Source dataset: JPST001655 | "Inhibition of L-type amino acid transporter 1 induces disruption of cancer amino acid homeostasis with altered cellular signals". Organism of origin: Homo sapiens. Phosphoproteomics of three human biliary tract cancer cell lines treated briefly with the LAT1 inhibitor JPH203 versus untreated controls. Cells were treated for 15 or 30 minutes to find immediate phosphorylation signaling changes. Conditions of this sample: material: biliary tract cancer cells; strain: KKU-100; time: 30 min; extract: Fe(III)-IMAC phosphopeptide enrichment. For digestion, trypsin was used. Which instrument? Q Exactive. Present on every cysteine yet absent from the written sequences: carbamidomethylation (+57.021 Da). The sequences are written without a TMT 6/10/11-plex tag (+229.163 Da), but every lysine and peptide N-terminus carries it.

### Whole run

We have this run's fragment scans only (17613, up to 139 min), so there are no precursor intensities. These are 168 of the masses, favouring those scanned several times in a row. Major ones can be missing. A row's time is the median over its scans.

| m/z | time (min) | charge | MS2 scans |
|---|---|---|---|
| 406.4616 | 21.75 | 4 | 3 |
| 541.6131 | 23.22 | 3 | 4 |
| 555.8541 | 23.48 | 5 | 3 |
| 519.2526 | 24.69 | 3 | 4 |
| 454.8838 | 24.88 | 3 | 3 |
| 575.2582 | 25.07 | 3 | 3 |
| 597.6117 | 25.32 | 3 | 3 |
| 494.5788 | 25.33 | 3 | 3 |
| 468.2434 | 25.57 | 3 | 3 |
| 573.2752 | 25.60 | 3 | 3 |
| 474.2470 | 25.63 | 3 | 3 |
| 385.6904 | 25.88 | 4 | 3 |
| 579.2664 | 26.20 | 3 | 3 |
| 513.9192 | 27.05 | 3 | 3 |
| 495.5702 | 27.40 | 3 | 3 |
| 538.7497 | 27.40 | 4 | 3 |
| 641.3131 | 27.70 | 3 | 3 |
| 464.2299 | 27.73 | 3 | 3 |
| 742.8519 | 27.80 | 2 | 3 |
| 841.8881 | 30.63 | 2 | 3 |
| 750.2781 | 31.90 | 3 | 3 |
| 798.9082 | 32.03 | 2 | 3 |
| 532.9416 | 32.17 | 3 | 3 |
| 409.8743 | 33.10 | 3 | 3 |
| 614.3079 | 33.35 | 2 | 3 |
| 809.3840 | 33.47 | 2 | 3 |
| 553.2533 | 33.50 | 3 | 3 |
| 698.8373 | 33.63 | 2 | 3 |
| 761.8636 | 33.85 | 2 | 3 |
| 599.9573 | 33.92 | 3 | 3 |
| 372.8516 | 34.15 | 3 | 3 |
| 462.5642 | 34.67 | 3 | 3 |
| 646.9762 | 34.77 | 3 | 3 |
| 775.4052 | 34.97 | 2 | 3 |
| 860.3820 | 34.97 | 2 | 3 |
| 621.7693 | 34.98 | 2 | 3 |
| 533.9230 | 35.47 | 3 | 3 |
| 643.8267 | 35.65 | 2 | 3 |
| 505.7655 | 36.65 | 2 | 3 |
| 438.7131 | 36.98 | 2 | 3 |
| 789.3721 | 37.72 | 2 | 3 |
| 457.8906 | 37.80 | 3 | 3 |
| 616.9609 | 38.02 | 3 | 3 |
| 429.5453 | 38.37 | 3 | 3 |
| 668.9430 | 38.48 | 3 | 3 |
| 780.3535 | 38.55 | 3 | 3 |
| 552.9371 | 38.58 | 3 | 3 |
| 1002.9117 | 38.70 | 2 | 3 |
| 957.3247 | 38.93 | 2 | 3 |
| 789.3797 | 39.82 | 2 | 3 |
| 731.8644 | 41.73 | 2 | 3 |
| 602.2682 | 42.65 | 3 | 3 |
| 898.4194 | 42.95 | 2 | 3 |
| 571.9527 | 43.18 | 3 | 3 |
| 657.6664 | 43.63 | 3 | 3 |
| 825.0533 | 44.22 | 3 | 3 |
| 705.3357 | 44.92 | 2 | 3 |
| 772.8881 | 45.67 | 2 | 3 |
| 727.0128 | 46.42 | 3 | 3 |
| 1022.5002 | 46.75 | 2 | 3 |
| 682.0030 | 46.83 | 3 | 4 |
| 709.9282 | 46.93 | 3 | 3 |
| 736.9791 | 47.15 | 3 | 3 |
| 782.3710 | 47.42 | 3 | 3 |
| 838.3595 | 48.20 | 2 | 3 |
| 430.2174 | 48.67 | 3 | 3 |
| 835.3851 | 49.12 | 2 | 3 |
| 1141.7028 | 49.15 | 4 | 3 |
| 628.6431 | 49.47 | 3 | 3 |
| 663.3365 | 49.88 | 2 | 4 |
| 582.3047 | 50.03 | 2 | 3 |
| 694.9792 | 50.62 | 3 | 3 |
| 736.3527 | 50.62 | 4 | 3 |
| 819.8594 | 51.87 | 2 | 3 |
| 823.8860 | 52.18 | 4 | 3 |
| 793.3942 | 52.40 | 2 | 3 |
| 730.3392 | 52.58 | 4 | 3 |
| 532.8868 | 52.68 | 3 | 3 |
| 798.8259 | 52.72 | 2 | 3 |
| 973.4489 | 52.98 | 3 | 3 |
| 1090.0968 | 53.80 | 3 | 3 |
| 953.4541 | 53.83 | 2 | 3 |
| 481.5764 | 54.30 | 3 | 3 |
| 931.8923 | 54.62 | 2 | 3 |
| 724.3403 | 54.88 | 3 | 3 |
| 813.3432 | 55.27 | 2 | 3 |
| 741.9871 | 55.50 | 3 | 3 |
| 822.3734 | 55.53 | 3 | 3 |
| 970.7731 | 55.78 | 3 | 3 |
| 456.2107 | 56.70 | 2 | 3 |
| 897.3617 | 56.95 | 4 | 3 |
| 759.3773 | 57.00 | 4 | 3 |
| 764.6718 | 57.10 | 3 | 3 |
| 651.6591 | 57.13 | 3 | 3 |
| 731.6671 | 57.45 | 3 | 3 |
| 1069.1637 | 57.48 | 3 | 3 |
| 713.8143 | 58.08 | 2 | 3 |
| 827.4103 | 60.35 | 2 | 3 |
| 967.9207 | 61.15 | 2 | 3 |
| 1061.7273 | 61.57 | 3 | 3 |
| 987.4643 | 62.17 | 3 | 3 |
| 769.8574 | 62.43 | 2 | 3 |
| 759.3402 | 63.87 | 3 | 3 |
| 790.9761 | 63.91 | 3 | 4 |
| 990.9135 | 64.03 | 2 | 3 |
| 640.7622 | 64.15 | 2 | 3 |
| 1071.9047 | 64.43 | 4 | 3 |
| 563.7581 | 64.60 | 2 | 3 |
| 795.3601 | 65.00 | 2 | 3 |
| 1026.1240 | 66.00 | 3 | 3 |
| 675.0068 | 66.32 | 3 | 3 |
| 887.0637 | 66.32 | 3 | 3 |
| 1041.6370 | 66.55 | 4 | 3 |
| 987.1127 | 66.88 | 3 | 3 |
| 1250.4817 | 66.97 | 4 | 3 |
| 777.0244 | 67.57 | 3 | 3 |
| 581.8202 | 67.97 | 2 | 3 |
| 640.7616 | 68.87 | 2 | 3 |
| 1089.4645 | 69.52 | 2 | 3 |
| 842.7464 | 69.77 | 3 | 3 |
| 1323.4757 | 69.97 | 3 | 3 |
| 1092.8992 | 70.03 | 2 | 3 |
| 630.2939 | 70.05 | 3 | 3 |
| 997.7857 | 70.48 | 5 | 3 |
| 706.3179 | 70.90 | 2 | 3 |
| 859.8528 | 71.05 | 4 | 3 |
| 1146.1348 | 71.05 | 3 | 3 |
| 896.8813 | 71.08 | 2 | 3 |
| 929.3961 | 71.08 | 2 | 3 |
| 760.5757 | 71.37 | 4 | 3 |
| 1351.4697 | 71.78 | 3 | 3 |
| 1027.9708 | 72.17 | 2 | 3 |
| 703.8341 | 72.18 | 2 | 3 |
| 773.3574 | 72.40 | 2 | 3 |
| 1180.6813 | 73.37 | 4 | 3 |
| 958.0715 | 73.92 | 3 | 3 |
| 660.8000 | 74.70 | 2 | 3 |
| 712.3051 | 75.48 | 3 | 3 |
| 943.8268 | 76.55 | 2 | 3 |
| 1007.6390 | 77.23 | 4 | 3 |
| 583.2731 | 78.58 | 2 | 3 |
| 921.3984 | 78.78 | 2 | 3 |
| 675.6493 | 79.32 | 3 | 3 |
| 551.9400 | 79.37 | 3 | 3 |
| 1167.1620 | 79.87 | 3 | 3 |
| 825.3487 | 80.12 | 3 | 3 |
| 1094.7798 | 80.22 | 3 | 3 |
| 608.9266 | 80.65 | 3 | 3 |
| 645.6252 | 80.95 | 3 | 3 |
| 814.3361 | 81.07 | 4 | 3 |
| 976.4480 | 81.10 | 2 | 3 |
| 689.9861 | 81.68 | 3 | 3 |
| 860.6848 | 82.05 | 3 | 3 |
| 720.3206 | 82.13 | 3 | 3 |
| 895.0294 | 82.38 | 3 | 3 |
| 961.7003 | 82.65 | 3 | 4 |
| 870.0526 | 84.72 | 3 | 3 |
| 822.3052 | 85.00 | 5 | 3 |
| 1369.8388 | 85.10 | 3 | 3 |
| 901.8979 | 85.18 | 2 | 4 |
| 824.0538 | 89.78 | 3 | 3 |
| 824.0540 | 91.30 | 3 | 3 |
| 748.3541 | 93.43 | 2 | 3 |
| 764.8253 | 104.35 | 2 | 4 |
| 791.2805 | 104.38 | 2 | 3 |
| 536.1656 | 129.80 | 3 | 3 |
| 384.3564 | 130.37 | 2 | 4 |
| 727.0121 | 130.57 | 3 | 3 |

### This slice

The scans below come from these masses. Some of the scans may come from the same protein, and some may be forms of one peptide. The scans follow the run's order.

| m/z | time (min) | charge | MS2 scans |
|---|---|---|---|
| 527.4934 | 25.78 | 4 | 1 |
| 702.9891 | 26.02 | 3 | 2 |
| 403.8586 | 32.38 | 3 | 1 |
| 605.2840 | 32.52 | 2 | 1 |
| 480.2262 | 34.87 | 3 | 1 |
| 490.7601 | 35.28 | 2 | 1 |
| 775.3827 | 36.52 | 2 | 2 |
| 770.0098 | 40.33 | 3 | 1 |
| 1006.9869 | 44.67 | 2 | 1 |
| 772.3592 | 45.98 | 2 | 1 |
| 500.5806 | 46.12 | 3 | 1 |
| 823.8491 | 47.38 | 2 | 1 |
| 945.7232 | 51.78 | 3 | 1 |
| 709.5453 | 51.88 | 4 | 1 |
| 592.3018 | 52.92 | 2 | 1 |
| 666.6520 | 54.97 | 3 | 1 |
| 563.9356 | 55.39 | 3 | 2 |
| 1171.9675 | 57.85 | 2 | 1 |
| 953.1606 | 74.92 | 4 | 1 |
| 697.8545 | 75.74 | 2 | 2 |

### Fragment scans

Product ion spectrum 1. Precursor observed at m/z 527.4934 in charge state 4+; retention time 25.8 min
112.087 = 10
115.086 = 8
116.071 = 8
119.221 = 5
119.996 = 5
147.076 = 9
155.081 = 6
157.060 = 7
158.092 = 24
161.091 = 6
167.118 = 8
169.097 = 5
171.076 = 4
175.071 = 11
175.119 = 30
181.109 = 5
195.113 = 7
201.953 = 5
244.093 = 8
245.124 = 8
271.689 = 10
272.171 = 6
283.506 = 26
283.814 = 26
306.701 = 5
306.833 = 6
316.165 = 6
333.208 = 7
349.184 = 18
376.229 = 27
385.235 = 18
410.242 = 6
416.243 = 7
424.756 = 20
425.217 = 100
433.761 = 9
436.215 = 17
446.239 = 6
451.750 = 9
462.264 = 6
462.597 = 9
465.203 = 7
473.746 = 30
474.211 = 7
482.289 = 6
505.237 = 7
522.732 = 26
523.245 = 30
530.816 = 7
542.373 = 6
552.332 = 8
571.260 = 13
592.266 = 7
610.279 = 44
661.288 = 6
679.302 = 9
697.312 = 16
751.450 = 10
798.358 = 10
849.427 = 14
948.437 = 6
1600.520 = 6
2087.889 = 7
Leading candidate: RRS[Phospho]AS[Phospho]PPPATSSSSSSR (99%)
Assigned peaks: 112.087 is immonium R-17; 147.076 is int SS-28; 157.060 is int SS-18; 158.092 is y1-17; 167.118 is int PP-28; 169.097 is int PA; 175.071 is int SS; 175.119 is y1; 195.113 is int PP; 245.124 is y2-17; 271.689 is b2^2; 349.184 is y3; 425.217 is b5-98^2; 436.215 is y4; 465.203 is b5-18^2; 473.746 is b6-98^2; 474.211 is b5^2; 505.237 is y5-18; 522.732 is b6^2; 523.245 is y5; 542.373 is b2; 571.260 is b7^2; 592.266 is y6-18; 610.279 is y6; 679.302 is y7-18; 697.312 is y7; 798.358 is y8; 849.427 is b5-98; 948.437 is y10-18

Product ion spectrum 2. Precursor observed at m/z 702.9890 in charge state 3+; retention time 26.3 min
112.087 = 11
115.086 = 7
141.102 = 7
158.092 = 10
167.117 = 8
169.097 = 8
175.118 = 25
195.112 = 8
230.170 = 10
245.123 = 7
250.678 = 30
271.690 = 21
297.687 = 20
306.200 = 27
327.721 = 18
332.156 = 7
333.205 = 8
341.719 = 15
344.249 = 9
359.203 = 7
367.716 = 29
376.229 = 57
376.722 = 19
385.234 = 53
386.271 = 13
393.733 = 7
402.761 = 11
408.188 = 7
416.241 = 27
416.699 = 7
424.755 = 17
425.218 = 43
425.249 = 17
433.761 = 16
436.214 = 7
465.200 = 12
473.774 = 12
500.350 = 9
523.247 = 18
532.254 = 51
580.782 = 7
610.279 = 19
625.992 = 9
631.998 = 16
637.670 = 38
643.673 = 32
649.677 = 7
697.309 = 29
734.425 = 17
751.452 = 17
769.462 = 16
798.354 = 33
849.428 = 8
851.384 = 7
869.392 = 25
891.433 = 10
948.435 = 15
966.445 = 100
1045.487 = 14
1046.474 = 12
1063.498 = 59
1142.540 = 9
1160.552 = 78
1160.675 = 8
The same neutral mass as scan 1, at another charge and at about the same time. The peaks in common include scan 1's b2^2, y1, y4, y5, y6, y7 and y8.
Leading candidate: RRS[Phospho]AS[Phospho]PPPATSSSSSSR (99%)
Assigned peaks: 112.087 is immonium R-17; 141.102 is int PA-28; 158.092 is y1-17; 167.117 is int PP-28; 169.097 is int PA; 175.118 is y1; 195.112 is int PP; 230.170 is intact tag; 245.123 is y2-17; 271.690 is b2^2; 306.200 is b3-98^2; 332.156 is y3-17; 341.719 is b4-98^2; 386.271 is b1; 425.218 is b5-98^2; 436.214 is y4; 465.200 is b5-18^2; 523.247 is y5; 532.254 is y11^2; 580.782 is y12^2; 610.279 is y6; 697.309 is y7; 798.354 is y8; 849.428 is b5-98; 851.384 is y9-18; 869.392 is y9; 948.435 is y10-18; 966.445 is y10; 1045.487 is y11-18; 1046.474 is y11-17; 1063.498 is y11; 1142.540 is y12-18; 1160.552 is y12

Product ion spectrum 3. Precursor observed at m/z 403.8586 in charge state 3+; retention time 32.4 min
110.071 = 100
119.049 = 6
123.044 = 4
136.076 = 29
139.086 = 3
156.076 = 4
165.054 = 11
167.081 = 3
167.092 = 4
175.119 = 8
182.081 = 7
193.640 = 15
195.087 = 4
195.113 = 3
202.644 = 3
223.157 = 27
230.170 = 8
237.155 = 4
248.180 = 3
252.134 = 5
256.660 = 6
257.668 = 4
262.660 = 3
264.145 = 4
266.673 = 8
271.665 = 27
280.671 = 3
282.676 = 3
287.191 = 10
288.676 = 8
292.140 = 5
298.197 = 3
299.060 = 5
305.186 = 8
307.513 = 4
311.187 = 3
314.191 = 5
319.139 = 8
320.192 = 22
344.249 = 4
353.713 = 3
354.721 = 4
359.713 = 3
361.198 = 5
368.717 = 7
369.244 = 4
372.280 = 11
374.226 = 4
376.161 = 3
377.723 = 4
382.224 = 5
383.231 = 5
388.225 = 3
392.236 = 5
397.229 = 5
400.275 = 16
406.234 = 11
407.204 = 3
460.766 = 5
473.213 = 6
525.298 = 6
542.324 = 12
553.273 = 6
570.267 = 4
Leading candidate: RSS[Phospho]PPGHY (90%); else RS[Phospho]SPPGHY (5%)
Assigned peaks for the first candidate: 110.071 is immonium H; 136.076 is immonium Y; 167.092 is int GH-28; 182.081 is y1; 193.640 is b1^2; 195.087 is int GH; 195.113 is int PP; 230.170 is intact tag; 237.155 is b2^2; 252.134 is int PPG; 271.665 is b3-98^2; 292.140 is int PGH; 319.139 is y2; 320.192 is b4-98^2; 368.717 is b5-98^2; 376.161 is y3; 397.229 is b6-98^2; 473.213 is y4; 542.324 is b3-98; 570.267 is y5

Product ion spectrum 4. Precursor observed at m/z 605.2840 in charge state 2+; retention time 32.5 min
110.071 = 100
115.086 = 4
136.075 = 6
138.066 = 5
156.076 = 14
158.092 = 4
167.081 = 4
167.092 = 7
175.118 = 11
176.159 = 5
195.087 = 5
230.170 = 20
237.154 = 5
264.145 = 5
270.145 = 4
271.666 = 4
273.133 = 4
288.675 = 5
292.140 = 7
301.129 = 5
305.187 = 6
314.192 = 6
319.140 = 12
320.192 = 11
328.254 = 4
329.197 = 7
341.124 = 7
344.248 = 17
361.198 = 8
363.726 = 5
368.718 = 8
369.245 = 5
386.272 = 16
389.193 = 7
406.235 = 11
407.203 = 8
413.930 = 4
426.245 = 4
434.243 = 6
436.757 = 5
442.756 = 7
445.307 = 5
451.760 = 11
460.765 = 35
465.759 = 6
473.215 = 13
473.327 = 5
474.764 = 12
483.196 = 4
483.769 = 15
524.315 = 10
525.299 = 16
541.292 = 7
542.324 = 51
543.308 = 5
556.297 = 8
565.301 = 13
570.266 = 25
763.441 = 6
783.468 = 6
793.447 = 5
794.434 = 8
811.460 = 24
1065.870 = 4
The same neutral mass as scan 3, at another charge and at about the same time. Shared peaks include scan 3's y2, y4 and y5.
Leading candidate: RSS[Phospho]PPGHY (90%); else RS[Phospho]SPPGHY (5%)
Assigned peaks for the first candidate: 110.071 is immonium H; 136.075 is immonium Y; 230.170 is intact tag; 292.140 is int PGH; 301.129 is y2-18; 319.140 is y2; 320.192 is b4-98^2; 368.718 is b5-98^2; 386.272 is b1; 389.193 is int PPGH; 445.307 is a2; 465.759 is b7-98^2; 473.215 is y4; 542.324 is b3-98; 556.297 is p-98^2; 570.266 is y5; 793.447 is b6-98

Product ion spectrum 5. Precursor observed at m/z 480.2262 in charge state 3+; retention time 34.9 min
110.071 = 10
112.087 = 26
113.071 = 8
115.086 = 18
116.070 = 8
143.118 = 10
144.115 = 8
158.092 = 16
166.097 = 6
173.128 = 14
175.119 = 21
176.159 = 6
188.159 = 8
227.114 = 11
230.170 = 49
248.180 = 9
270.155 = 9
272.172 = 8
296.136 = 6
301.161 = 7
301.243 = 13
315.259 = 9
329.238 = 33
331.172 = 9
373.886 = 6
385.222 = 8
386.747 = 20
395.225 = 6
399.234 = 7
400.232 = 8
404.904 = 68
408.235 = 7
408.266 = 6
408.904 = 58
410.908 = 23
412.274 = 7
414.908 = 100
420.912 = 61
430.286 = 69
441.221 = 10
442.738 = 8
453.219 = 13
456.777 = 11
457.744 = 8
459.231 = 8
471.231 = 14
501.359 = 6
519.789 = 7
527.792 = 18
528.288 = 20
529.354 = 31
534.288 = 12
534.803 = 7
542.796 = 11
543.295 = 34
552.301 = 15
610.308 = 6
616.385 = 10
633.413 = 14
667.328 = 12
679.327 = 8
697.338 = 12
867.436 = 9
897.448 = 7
Leading candidate: VTVSRAS[Phospho]SS[Phospho]R (60%); else VTVSRAS[Phospho]S[Phospho]SR (35%)
Assigned peaks for the first candidate: 112.087 is immonium R-17; 158.092 is y1-17; 175.119 is y1; 230.170 is intact tag; 301.243 is a1; 329.238 is b1; 331.172 is y3-98; 386.747 is b5^2; 412.274 is b2-18; 430.286 is b2; 456.777 is b7-98^2; 501.359 is a3; 529.354 is b3; 616.385 is b4

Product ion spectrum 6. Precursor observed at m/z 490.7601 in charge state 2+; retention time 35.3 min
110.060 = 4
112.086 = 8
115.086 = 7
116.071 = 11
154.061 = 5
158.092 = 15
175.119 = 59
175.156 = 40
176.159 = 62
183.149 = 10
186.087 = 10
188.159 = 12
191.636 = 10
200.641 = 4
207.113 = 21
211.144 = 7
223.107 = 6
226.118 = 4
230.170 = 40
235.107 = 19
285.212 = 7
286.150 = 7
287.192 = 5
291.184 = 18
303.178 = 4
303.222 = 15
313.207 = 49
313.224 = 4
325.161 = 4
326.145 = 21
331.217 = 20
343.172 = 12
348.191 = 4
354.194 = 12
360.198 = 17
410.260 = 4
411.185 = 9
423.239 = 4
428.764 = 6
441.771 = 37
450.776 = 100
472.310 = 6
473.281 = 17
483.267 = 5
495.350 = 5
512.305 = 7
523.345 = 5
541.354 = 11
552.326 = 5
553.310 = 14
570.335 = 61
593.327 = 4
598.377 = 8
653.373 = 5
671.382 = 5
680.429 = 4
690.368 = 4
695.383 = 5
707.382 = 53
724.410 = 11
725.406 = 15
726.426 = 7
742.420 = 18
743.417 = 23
Leading candidate: T[Phospho]PAGAVR (25%); else T[Phospho]PGALGR (15%)
Assigned peaks for the first candidate: 112.086 is immonium R-17; 158.092 is y1-17; 175.119 is y1; 226.118 is int PAG; 230.170 is intact tag; 410.260 is b2-98; 411.185 is b1; 441.771 is p-98^2; 473.281 is y5; 553.310 is y6-17; 570.335 is y6

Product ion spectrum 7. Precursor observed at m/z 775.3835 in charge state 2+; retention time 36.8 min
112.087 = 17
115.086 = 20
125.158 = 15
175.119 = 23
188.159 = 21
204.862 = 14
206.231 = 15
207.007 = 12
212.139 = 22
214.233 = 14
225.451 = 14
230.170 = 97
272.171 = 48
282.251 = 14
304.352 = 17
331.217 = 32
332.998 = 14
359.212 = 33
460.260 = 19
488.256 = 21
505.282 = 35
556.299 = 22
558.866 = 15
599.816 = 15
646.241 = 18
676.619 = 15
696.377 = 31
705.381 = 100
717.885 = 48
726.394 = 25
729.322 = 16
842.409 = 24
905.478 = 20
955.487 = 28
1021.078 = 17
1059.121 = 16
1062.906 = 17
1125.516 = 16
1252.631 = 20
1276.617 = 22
Leading candidate: no peptide assigned

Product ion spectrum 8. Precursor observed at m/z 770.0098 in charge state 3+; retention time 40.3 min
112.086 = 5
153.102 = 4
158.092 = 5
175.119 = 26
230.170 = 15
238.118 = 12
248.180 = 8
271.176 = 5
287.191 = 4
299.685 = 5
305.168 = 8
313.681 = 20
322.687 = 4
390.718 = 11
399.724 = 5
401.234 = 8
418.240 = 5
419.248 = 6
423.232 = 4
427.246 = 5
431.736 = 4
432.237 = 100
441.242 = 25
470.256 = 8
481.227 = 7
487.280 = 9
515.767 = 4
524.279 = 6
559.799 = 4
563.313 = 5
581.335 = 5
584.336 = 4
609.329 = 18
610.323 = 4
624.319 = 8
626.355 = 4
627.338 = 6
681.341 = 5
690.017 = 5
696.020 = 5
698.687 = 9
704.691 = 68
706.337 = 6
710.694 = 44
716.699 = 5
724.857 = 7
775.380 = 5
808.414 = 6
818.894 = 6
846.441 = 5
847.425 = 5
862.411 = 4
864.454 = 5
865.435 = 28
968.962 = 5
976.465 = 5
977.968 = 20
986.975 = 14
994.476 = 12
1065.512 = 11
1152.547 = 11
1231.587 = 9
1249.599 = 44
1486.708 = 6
Leading candidate: GNS[Phospho]RPGT[Phospho]PSAEGGSTSSTLR (99%)
Assigned peaks: 112.086 is immonium R-17; 158.092 is y1-17; 175.119 is y1; 230.170 is intact tag; 271.176 is y2-17; 287.191 is b1; 313.681 is b4-98^2; 390.718 is b6-98^2; 401.234 is b2; 470.256 is b3-98; 481.227 is b7-98^2; 563.313 is y5; 626.355 is b4-98; 808.414 is y8; 847.425 is y9-18; 865.435 is y9; 976.465 is y10-18; 994.476 is y10; 1065.512 is y11; 1152.547 is y12; 1231.587 is y13-18; 1249.599 is y13; 1486.708 is y16-98

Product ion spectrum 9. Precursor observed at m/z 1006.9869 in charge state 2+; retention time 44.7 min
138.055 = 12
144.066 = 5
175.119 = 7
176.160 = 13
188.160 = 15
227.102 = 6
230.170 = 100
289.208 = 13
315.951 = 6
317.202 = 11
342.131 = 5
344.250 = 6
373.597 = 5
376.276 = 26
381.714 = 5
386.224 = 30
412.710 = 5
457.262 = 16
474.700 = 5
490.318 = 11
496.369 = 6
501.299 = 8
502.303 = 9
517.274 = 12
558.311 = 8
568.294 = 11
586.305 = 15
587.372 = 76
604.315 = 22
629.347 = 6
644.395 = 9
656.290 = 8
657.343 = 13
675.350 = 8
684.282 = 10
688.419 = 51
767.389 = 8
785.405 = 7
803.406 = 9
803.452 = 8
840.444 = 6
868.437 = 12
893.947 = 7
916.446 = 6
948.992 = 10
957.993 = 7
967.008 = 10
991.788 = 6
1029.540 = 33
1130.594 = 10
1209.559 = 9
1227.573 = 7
Leading candidate: SS[Phospho]AEAQTPEDTPNK (90%); else SSAEAQT[Phospho]PEDTPNK (5%)
Assigned peaks for the first candidate: 227.102 is int PE; 230.170 is intact tag; 289.208 is a1; 317.202 is b1; 342.131 is int PED; 376.276 is y1; 386.224 is b2-98; 457.262 is b3-98; 490.318 is y2; 586.305 is b4-98; 587.372 is y3; 656.290 is a4; 657.343 is b5-98; 684.282 is b4; 688.419 is y4; 785.405 is b6-98; 803.452 is y5; 957.993 is p-98^2; 1029.540 is y7; 1130.594 is y8; 1227.573 is b10-98

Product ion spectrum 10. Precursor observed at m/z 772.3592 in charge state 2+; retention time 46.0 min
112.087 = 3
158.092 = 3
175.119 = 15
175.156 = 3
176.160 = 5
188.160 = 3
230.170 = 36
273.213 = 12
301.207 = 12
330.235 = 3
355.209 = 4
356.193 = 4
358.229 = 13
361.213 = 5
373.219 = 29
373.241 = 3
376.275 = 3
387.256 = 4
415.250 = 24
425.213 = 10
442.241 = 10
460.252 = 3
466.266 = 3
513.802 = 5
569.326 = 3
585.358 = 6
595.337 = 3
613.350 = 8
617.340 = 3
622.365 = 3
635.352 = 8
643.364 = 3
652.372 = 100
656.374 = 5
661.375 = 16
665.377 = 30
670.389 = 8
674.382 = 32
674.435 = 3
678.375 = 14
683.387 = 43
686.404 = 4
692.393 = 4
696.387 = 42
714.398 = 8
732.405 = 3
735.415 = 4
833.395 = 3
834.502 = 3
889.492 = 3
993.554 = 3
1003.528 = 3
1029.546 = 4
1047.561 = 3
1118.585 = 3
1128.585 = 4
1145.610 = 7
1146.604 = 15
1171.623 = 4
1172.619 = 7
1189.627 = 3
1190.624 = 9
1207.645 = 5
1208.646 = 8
Leading candidate: AGGPTT[Phospho]PLS[Phospho]PTR (98%)
Assigned peaks: 112.087 is immonium R-17; 158.092 is y1-17; 175.119 is y1; 230.170 is intact tag; 273.213 is a1; 301.207 is b1; 330.235 is a2; 355.209 is y3-18; 356.193 is y3-17; 358.229 is b2; 373.219 is y3; 387.256 is a3; 415.250 is b3; 442.241 is y4-98; 585.358 is a5; 595.337 is b5-18; 613.350 is b5; 652.372 is y6-98; 696.387 is b6-98; 833.395 is y7-98

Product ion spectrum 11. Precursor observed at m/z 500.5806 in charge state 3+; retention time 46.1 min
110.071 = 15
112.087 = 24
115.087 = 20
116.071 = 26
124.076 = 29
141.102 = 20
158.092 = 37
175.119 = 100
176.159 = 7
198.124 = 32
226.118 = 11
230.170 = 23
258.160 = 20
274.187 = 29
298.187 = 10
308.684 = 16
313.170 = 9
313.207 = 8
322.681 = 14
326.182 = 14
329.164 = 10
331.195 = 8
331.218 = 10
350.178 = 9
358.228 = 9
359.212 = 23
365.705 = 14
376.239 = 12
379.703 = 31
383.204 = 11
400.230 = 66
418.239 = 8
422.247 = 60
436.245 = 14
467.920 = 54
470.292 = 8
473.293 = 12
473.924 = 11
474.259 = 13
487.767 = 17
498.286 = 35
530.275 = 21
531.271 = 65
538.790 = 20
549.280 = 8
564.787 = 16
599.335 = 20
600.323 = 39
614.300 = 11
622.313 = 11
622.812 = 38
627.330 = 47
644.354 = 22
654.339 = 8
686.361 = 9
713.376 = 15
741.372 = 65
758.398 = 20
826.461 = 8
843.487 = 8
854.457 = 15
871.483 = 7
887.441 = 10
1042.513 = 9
Leading candidate: ERENLMGS[Phospho]VR (99%)
Assigned peaks: 112.087 is immonium R-17; 158.092 is y1-17; 175.119 is y1; 230.170 is intact tag; 258.160 is b2^2; 274.187 is y2; 322.681 is b3^2; 331.218 is a1; 359.212 is b1; 379.703 is b4^2; 400.230 is y4-98; 436.245 is b5^2; 467.920 is p-98^3; 498.286 is b2-17; 530.275 is b7^2; 531.271 is y5-98; 564.787 is b8-98^2; 627.330 is b3-17; 644.354 is b3; 741.372 is b4-17; 758.398 is b4; 843.487 is a5; 854.457 is b5-17; 871.483 is b5; 887.441 is y8-98; 1042.513 is b7-17

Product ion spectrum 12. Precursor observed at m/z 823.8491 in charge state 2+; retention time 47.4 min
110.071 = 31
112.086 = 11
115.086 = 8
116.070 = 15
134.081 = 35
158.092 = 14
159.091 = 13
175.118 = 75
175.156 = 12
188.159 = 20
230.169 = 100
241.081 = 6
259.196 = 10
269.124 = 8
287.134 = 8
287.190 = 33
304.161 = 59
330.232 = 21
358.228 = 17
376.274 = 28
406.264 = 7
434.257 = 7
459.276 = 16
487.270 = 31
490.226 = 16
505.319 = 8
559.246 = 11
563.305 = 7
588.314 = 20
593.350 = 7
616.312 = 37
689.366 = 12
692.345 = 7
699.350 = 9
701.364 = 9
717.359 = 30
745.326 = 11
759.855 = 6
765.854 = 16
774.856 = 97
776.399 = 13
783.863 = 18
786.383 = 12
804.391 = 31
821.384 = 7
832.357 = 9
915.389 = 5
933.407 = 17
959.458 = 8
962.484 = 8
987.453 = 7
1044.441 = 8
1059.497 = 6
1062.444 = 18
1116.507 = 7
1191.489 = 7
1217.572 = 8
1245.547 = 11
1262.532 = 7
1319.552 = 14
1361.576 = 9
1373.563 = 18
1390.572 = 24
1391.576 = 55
Leading candidate: GAEETSWS[Phospho]GEER (99%)
Assigned peaks: 112.086 is immonium R-17; 158.092 is y1-17; 159.091 is immonium W; 175.118 is y1; 230.169 is intact tag; 259.196 is a1; 287.134 is y2-17; 287.190 is b1; 304.161 is y2; 330.232 is a2; 358.228 is b2; 459.276 is a3; 487.270 is b3; 490.226 is y4; 559.246 is y5-98; 588.314 is a4; 616.312 is b4; 689.366 is a5; 699.350 is b5-18; 717.359 is b5; 745.326 is y6-98; 774.856 is p-98^2; 776.399 is a6; 786.383 is b6-18; 804.391 is b6; 832.357 is y7-98; 933.407 is y8-98; 1059.497 is b8-98; 1062.444 is y9-98; 1116.507 is b9-98; 1191.489 is y10-98; 1245.547 is b10-98; 1262.532 is y11-98

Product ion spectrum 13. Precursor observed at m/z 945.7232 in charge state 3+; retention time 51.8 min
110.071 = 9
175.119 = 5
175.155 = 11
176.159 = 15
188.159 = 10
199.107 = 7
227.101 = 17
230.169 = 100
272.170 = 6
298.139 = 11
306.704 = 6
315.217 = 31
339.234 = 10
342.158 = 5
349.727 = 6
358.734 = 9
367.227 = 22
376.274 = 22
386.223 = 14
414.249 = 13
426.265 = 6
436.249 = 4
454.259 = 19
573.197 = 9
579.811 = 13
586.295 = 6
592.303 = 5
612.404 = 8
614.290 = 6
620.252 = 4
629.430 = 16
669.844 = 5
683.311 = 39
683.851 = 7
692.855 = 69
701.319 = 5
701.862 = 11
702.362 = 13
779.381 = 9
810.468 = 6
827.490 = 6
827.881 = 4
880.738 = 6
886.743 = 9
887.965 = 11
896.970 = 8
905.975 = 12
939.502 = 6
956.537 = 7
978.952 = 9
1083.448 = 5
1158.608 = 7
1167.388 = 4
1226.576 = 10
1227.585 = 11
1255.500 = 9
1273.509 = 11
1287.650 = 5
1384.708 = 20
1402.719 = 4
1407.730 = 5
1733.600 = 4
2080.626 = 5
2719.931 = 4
Leading candidate: HSCS[Phospho]PMGDGDPEAMEES[Phospho]PRK (99%)
Assigned peaks: 110.071 is immonium H; 199.107 is int PE-28; 227.101 is int PE; 230.169 is intact tag; 298.139 is int PEA; 306.704 is y3-17^2; 315.217 is y3^2; 339.234 is a1; 342.158 is b4-98^2; 349.727 is y4-98^2; 367.227 is b1; 376.274 is y1; 414.249 is y5-98^2; 426.265 is a2; 436.249 is b2-18; 454.259 is b2; 573.197 is int PMGDGD; 579.811 is y8-98^2; 586.295 is a3; 612.404 is y3-17; 614.290 is b3; 629.430 is y3; 683.311 is b4-98; 692.855 is y10-98^2; 827.490 is y5-98; 956.537 is y6-98; 978.952 is y16-98^2; 1083.448 is b8-98; 1158.608 is y8-98; 1255.500 is b10-98; 1287.650 is y9-98; 1384.708 is y10-98

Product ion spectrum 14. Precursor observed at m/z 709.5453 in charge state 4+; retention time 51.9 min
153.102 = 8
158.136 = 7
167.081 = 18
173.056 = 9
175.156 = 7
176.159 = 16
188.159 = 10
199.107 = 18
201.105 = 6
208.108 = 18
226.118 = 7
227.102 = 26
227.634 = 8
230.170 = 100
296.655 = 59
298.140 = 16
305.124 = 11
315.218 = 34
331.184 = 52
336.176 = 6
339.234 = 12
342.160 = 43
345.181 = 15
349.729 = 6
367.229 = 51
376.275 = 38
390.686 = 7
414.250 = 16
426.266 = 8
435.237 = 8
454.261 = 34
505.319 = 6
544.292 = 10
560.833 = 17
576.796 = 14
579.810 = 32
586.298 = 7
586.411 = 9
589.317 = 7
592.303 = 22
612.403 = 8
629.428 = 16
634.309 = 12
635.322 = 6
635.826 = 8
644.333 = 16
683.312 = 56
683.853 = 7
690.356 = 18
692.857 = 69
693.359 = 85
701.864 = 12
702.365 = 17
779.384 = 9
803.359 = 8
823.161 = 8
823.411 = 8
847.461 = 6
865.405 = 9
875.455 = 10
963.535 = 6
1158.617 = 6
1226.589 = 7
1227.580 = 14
The same neutral mass as scan 13, in a different charge state and at about the same time. Shared peaks include that scan's b1, b2, y1, y3 and y3^2.
Leading candidate: HSCS[Phospho]PMGDGDPEAMEES[Phospho]PRK (99%)
Assigned peaks: 227.634 is b2^2; 230.170 is intact tag; 298.140 is int PEA; 315.218 is y3^2; 339.234 is a1; 342.160 is b4-98^2; 349.729 is y4-98^2; 367.229 is b1; 376.275 is y1; 390.686 is b5-98^2; 414.250 is y5-98^2; 426.266 is a2; 454.261 is b2; 544.292 is y7-98^2; 579.810 is y8-98^2; 586.298 is a3; 612.403 is y3-17; 629.428 is y3; 644.333 is y9-98^2; 683.312 is b4-98; 692.857 is y10-98^2; 693.359 is y10-98^2 M+1; 1158.617 is y8-98

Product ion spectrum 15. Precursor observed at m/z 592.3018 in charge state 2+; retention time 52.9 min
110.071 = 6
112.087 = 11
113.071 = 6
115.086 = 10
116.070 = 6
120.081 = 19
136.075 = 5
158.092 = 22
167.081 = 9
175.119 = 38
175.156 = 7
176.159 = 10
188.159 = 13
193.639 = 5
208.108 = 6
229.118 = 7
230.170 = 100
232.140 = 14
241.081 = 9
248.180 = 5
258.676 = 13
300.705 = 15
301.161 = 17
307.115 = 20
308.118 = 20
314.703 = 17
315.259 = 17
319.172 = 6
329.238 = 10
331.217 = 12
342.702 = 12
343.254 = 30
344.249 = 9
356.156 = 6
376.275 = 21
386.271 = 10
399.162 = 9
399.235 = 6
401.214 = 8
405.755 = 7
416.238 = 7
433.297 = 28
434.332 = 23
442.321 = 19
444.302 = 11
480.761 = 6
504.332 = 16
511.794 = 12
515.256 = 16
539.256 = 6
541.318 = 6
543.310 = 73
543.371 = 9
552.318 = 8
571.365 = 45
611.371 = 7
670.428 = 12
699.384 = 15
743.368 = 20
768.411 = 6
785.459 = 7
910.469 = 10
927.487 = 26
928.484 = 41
Leading candidate: LVEVDS[Phospho]GR (99%)
Assigned peaks: 112.087 is immonium R-17; 158.092 is y1-17; 175.119 is y1; 230.170 is intact tag; 232.140 is y2; 301.161 is y3-98; 315.259 is a1; 343.254 is b1; 442.321 is b2; 515.256 is y5-98; 543.310 is p-98^2; 543.371 is a3; 571.365 is b3; 670.428 is b4; 743.368 is y7-98; 785.459 is b5

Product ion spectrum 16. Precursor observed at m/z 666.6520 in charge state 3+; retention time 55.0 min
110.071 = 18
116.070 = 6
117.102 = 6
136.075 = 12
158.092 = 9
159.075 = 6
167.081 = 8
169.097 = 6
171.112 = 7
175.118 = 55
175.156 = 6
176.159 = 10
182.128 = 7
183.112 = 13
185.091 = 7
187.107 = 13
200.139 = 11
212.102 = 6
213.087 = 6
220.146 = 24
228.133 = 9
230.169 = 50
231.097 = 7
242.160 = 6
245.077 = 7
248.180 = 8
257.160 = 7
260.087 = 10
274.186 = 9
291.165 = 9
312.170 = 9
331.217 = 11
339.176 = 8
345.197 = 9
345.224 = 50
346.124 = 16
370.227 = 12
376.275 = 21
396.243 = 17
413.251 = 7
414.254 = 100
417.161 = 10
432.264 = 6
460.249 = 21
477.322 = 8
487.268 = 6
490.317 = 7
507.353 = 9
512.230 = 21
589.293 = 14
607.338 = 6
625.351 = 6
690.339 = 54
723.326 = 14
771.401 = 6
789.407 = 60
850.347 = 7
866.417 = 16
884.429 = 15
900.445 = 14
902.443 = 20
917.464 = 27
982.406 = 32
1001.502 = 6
Leading candidate: TT[Phospho]PNSGDVQVTEDAVR (98%)
Assigned peaks: 158.092 is y1-17; 171.112 is int AV; 175.118 is y1; 200.139 is int VQ-28; 212.102 is int PN; 213.087 is int TE-18; 228.133 is int VQ; 230.169 is intact tag; 231.097 is int TE; 245.077 is int ED; 257.160 is y2-17; 260.087 is int SGD; 274.186 is y2; 331.217 is b1; 345.224 is y3; 346.124 is int TED; 414.254 is b2-98; 417.161 is int TEDA; 460.249 is y4; 512.230 is b2; 589.293 is y5; 625.351 is b4-98; 690.339 is y6; 723.326 is b4; 771.401 is y7-18; 789.407 is y7; 850.347 is b6-17; 884.429 is b7-98; 900.445 is y8-17; 917.464 is y8; 982.406 is b7

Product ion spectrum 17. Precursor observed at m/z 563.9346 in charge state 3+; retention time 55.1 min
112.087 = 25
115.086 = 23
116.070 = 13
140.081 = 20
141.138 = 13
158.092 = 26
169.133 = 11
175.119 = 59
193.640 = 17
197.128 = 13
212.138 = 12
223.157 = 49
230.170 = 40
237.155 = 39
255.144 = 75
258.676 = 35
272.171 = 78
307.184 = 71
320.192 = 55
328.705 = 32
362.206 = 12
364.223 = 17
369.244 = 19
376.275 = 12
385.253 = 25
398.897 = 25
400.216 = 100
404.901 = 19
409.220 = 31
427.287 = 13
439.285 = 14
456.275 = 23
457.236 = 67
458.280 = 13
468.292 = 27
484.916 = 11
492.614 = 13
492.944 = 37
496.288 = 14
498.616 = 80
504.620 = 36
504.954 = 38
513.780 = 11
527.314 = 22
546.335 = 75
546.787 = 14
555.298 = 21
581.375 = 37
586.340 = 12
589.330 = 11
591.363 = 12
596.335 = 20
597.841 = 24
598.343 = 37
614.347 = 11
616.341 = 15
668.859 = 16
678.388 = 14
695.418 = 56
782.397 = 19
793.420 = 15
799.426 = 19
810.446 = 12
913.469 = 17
Leading candidate: RSAS[Phospho]ADNLT[Phospho]LPR (99%)
Assigned peaks: 112.087 is immonium R-17; 158.092 is y1-17; 175.119 is y1; 193.640 is b1^2; 230.170 is intact tag; 237.155 is b2^2; 255.144 is y2-17; 272.171 is y2; 307.184 is b4-98^2; 385.253 is y3; 400.216 is b6-98^2; 456.275 is b2-17; 457.236 is b7-98^2; 468.292 is y4-98; 513.780 is b8-98^2; 527.314 is b3-17; 581.375 is y5-98; 695.418 is y6-98; 799.426 is b6-98; 810.446 is y7-98; 913.469 is b7-98

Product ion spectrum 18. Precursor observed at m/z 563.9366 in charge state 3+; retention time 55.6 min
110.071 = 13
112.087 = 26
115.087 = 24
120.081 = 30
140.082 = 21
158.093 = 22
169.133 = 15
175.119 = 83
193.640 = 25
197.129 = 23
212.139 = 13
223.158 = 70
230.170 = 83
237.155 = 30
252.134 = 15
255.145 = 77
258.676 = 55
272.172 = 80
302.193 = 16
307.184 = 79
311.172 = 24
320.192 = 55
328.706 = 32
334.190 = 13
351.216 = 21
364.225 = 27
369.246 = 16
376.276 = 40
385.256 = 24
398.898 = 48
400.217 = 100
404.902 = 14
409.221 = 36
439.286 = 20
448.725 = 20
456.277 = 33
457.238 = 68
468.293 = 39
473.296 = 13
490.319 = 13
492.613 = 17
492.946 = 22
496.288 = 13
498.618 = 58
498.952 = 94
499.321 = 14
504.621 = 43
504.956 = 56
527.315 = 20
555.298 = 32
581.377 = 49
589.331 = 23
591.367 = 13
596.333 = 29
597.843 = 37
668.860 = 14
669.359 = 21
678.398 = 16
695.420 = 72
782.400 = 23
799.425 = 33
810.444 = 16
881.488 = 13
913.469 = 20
Same precursor as scan 17. Shared peaks include scan 17's b1^2, b2^2, y1, y2 and y3.
Leading candidate: RSAS[Phospho]ADNLT[Phospho]LPR (99%)
Assigned peaks: 112.087 is immonium R-17; 158.093 is y1-17; 175.119 is y1; 193.640 is b1^2; 230.170 is intact tag; 237.155 is b2^2; 255.145 is y2-17; 272.172 is y2; 307.184 is b4-98^2; 385.256 is y3; 400.217 is b6-98^2; 456.277 is b2-17; 457.238 is b7-98^2; 468.293 is y4-98; 527.315 is b3-17; 581.377 is y5-98; 695.420 is y6-98; 799.425 is b6-98; 810.444 is y7-98; 881.488 is y8-98; 913.469 is b7-98

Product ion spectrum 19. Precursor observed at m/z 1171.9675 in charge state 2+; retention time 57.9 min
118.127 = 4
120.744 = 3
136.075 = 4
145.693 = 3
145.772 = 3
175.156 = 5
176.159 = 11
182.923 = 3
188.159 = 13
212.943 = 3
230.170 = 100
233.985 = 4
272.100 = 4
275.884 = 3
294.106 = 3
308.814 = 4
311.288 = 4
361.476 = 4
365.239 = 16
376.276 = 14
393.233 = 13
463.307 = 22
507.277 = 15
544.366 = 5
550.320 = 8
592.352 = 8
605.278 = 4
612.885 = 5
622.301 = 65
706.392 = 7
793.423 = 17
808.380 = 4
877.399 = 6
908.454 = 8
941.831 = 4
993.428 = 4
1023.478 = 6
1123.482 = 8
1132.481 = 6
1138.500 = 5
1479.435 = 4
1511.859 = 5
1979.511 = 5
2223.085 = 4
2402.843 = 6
Leading candidate: YNDWS[Phospho]DDDDDSNESK (99%)
Assigned peaks: 136.075 is immonium Y; 230.170 is intact tag; 365.239 is a1; 376.276 is y1; 393.233 is b1; 463.307 is y2; 507.277 is b2; 592.352 is y3; 605.278 is b3-17; 622.301 is b3; 706.392 is y4; 793.423 is y5; 808.380 is b4; 877.399 is b5-98; 908.454 is y6; 1023.478 is y7; 1138.500 is y8

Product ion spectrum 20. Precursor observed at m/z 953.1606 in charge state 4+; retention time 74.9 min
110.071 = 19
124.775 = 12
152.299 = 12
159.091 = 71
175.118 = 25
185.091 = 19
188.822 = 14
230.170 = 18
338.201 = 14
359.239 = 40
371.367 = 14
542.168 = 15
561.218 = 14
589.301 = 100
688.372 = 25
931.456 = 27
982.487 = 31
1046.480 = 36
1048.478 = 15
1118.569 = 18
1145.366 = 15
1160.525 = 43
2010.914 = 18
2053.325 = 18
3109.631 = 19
Leading candidate: unidentified

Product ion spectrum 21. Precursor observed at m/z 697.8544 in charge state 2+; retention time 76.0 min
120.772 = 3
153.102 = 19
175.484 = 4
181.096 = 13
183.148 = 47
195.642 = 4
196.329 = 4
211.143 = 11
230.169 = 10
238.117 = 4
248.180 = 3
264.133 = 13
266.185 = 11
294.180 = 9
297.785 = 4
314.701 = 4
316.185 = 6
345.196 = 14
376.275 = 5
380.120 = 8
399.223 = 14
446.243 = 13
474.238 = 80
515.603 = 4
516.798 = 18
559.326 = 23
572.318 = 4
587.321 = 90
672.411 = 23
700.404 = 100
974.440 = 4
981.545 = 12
Leading candidate: DEILPTT[Phospho]PIS (95%)
Assigned peaks: 183.148 is int LP-28; 211.143 is int LP; 230.169 is intact tag; 316.185 is y3; 345.196 is b1; 380.120 is int PTT[Phospho]; 399.223 is y4-98; 446.243 is a2; 474.238 is b2; 559.326 is a3; 587.321 is b3; 672.411 is a4; 700.404 is b4; 981.545 is b7-98

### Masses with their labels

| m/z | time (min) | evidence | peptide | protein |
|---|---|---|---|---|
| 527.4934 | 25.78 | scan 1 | RRS[Phospho]AS[Phospho]PPPATSSSSSSR | SCAF1 |
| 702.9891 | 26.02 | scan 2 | RRS[Phospho]AS[Phospho]PPPATSSSSSSR | SCAF1 |
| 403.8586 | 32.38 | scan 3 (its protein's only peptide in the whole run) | RSS[Phospho]PPGHY (site uncertain) | OCIAD1 (rests on one peptide) |
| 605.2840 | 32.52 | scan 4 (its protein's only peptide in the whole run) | RSS[Phospho]PPGHY (site uncertain) | OCIAD1 (rests on one peptide) |
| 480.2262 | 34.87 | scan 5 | VTVSRAS[Phospho]SS[Phospho]R (site uncertain) | LMNB1 |
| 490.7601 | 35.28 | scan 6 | T[Phospho]PAGAVR (only a guess) | - |
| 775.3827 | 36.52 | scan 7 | not assigned | - |
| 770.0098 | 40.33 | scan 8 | GNS[Phospho]RPGT[Phospho]PSAEGGSTSSTLR | GTF2F1 |
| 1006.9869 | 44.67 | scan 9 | SS[Phospho]AEAQTPEDTPNK (site uncertain) | TGOLN2 |
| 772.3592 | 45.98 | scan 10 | AGGPTT[Phospho]PLS[Phospho]PTR | LMNB1 |
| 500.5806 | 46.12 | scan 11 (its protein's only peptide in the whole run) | ERENLMGS[Phospho]VR | GOSR1 (rests on one peptide) |
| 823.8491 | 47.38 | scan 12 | GAEETSWS[Phospho]GEER | SCAF1 |
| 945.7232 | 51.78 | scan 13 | HSCS[Phospho]PMGDGDPEAMEES[Phospho]PRK | USP36 |
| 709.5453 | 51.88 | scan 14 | HSCS[Phospho]PMGDGDPEAMEES[Phospho]PRK | USP36 |
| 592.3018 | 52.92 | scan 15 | LVEVDS[Phospho]GR | LMNB1 |
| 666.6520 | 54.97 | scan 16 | TT[Phospho]PNSGDVQVTEDAVR | GTF2F1 |
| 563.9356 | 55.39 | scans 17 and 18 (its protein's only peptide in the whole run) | RSAS[Phospho]ADNLT[Phospho]LPR | CCNY (rests on one peptide) |
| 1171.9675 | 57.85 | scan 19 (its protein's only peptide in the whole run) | YNDWS[Phospho]DDDDDSNESK | ARMCX3 (rests on one peptide) |
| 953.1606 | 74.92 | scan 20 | not assigned | - |
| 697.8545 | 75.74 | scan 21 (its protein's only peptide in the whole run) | DEILPTT[Phospho]PIS | RPS3 (rests on one peptide) |

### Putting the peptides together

- Scans 1, 2 and 12: 2 peptides of Splicing factor, arginine/serine-rich 19 (SCAF1, Q9H7N4). These scans cover residues 610-626 and 958-969 of its 1312 residues.
- Scans 5, 10 and 15: 3 peptides of Lamin-B1 (LMNB1, P20700). These scans cover residues 15-26, 227-234 and 398-407 of its 586 residues.
- Scans 8 and 16: 2 peptides of General transcription factor IIF subunit 1 (GTF2F1, P35269). These scans cover residues 383-402 and 445-460 of its 517 residues.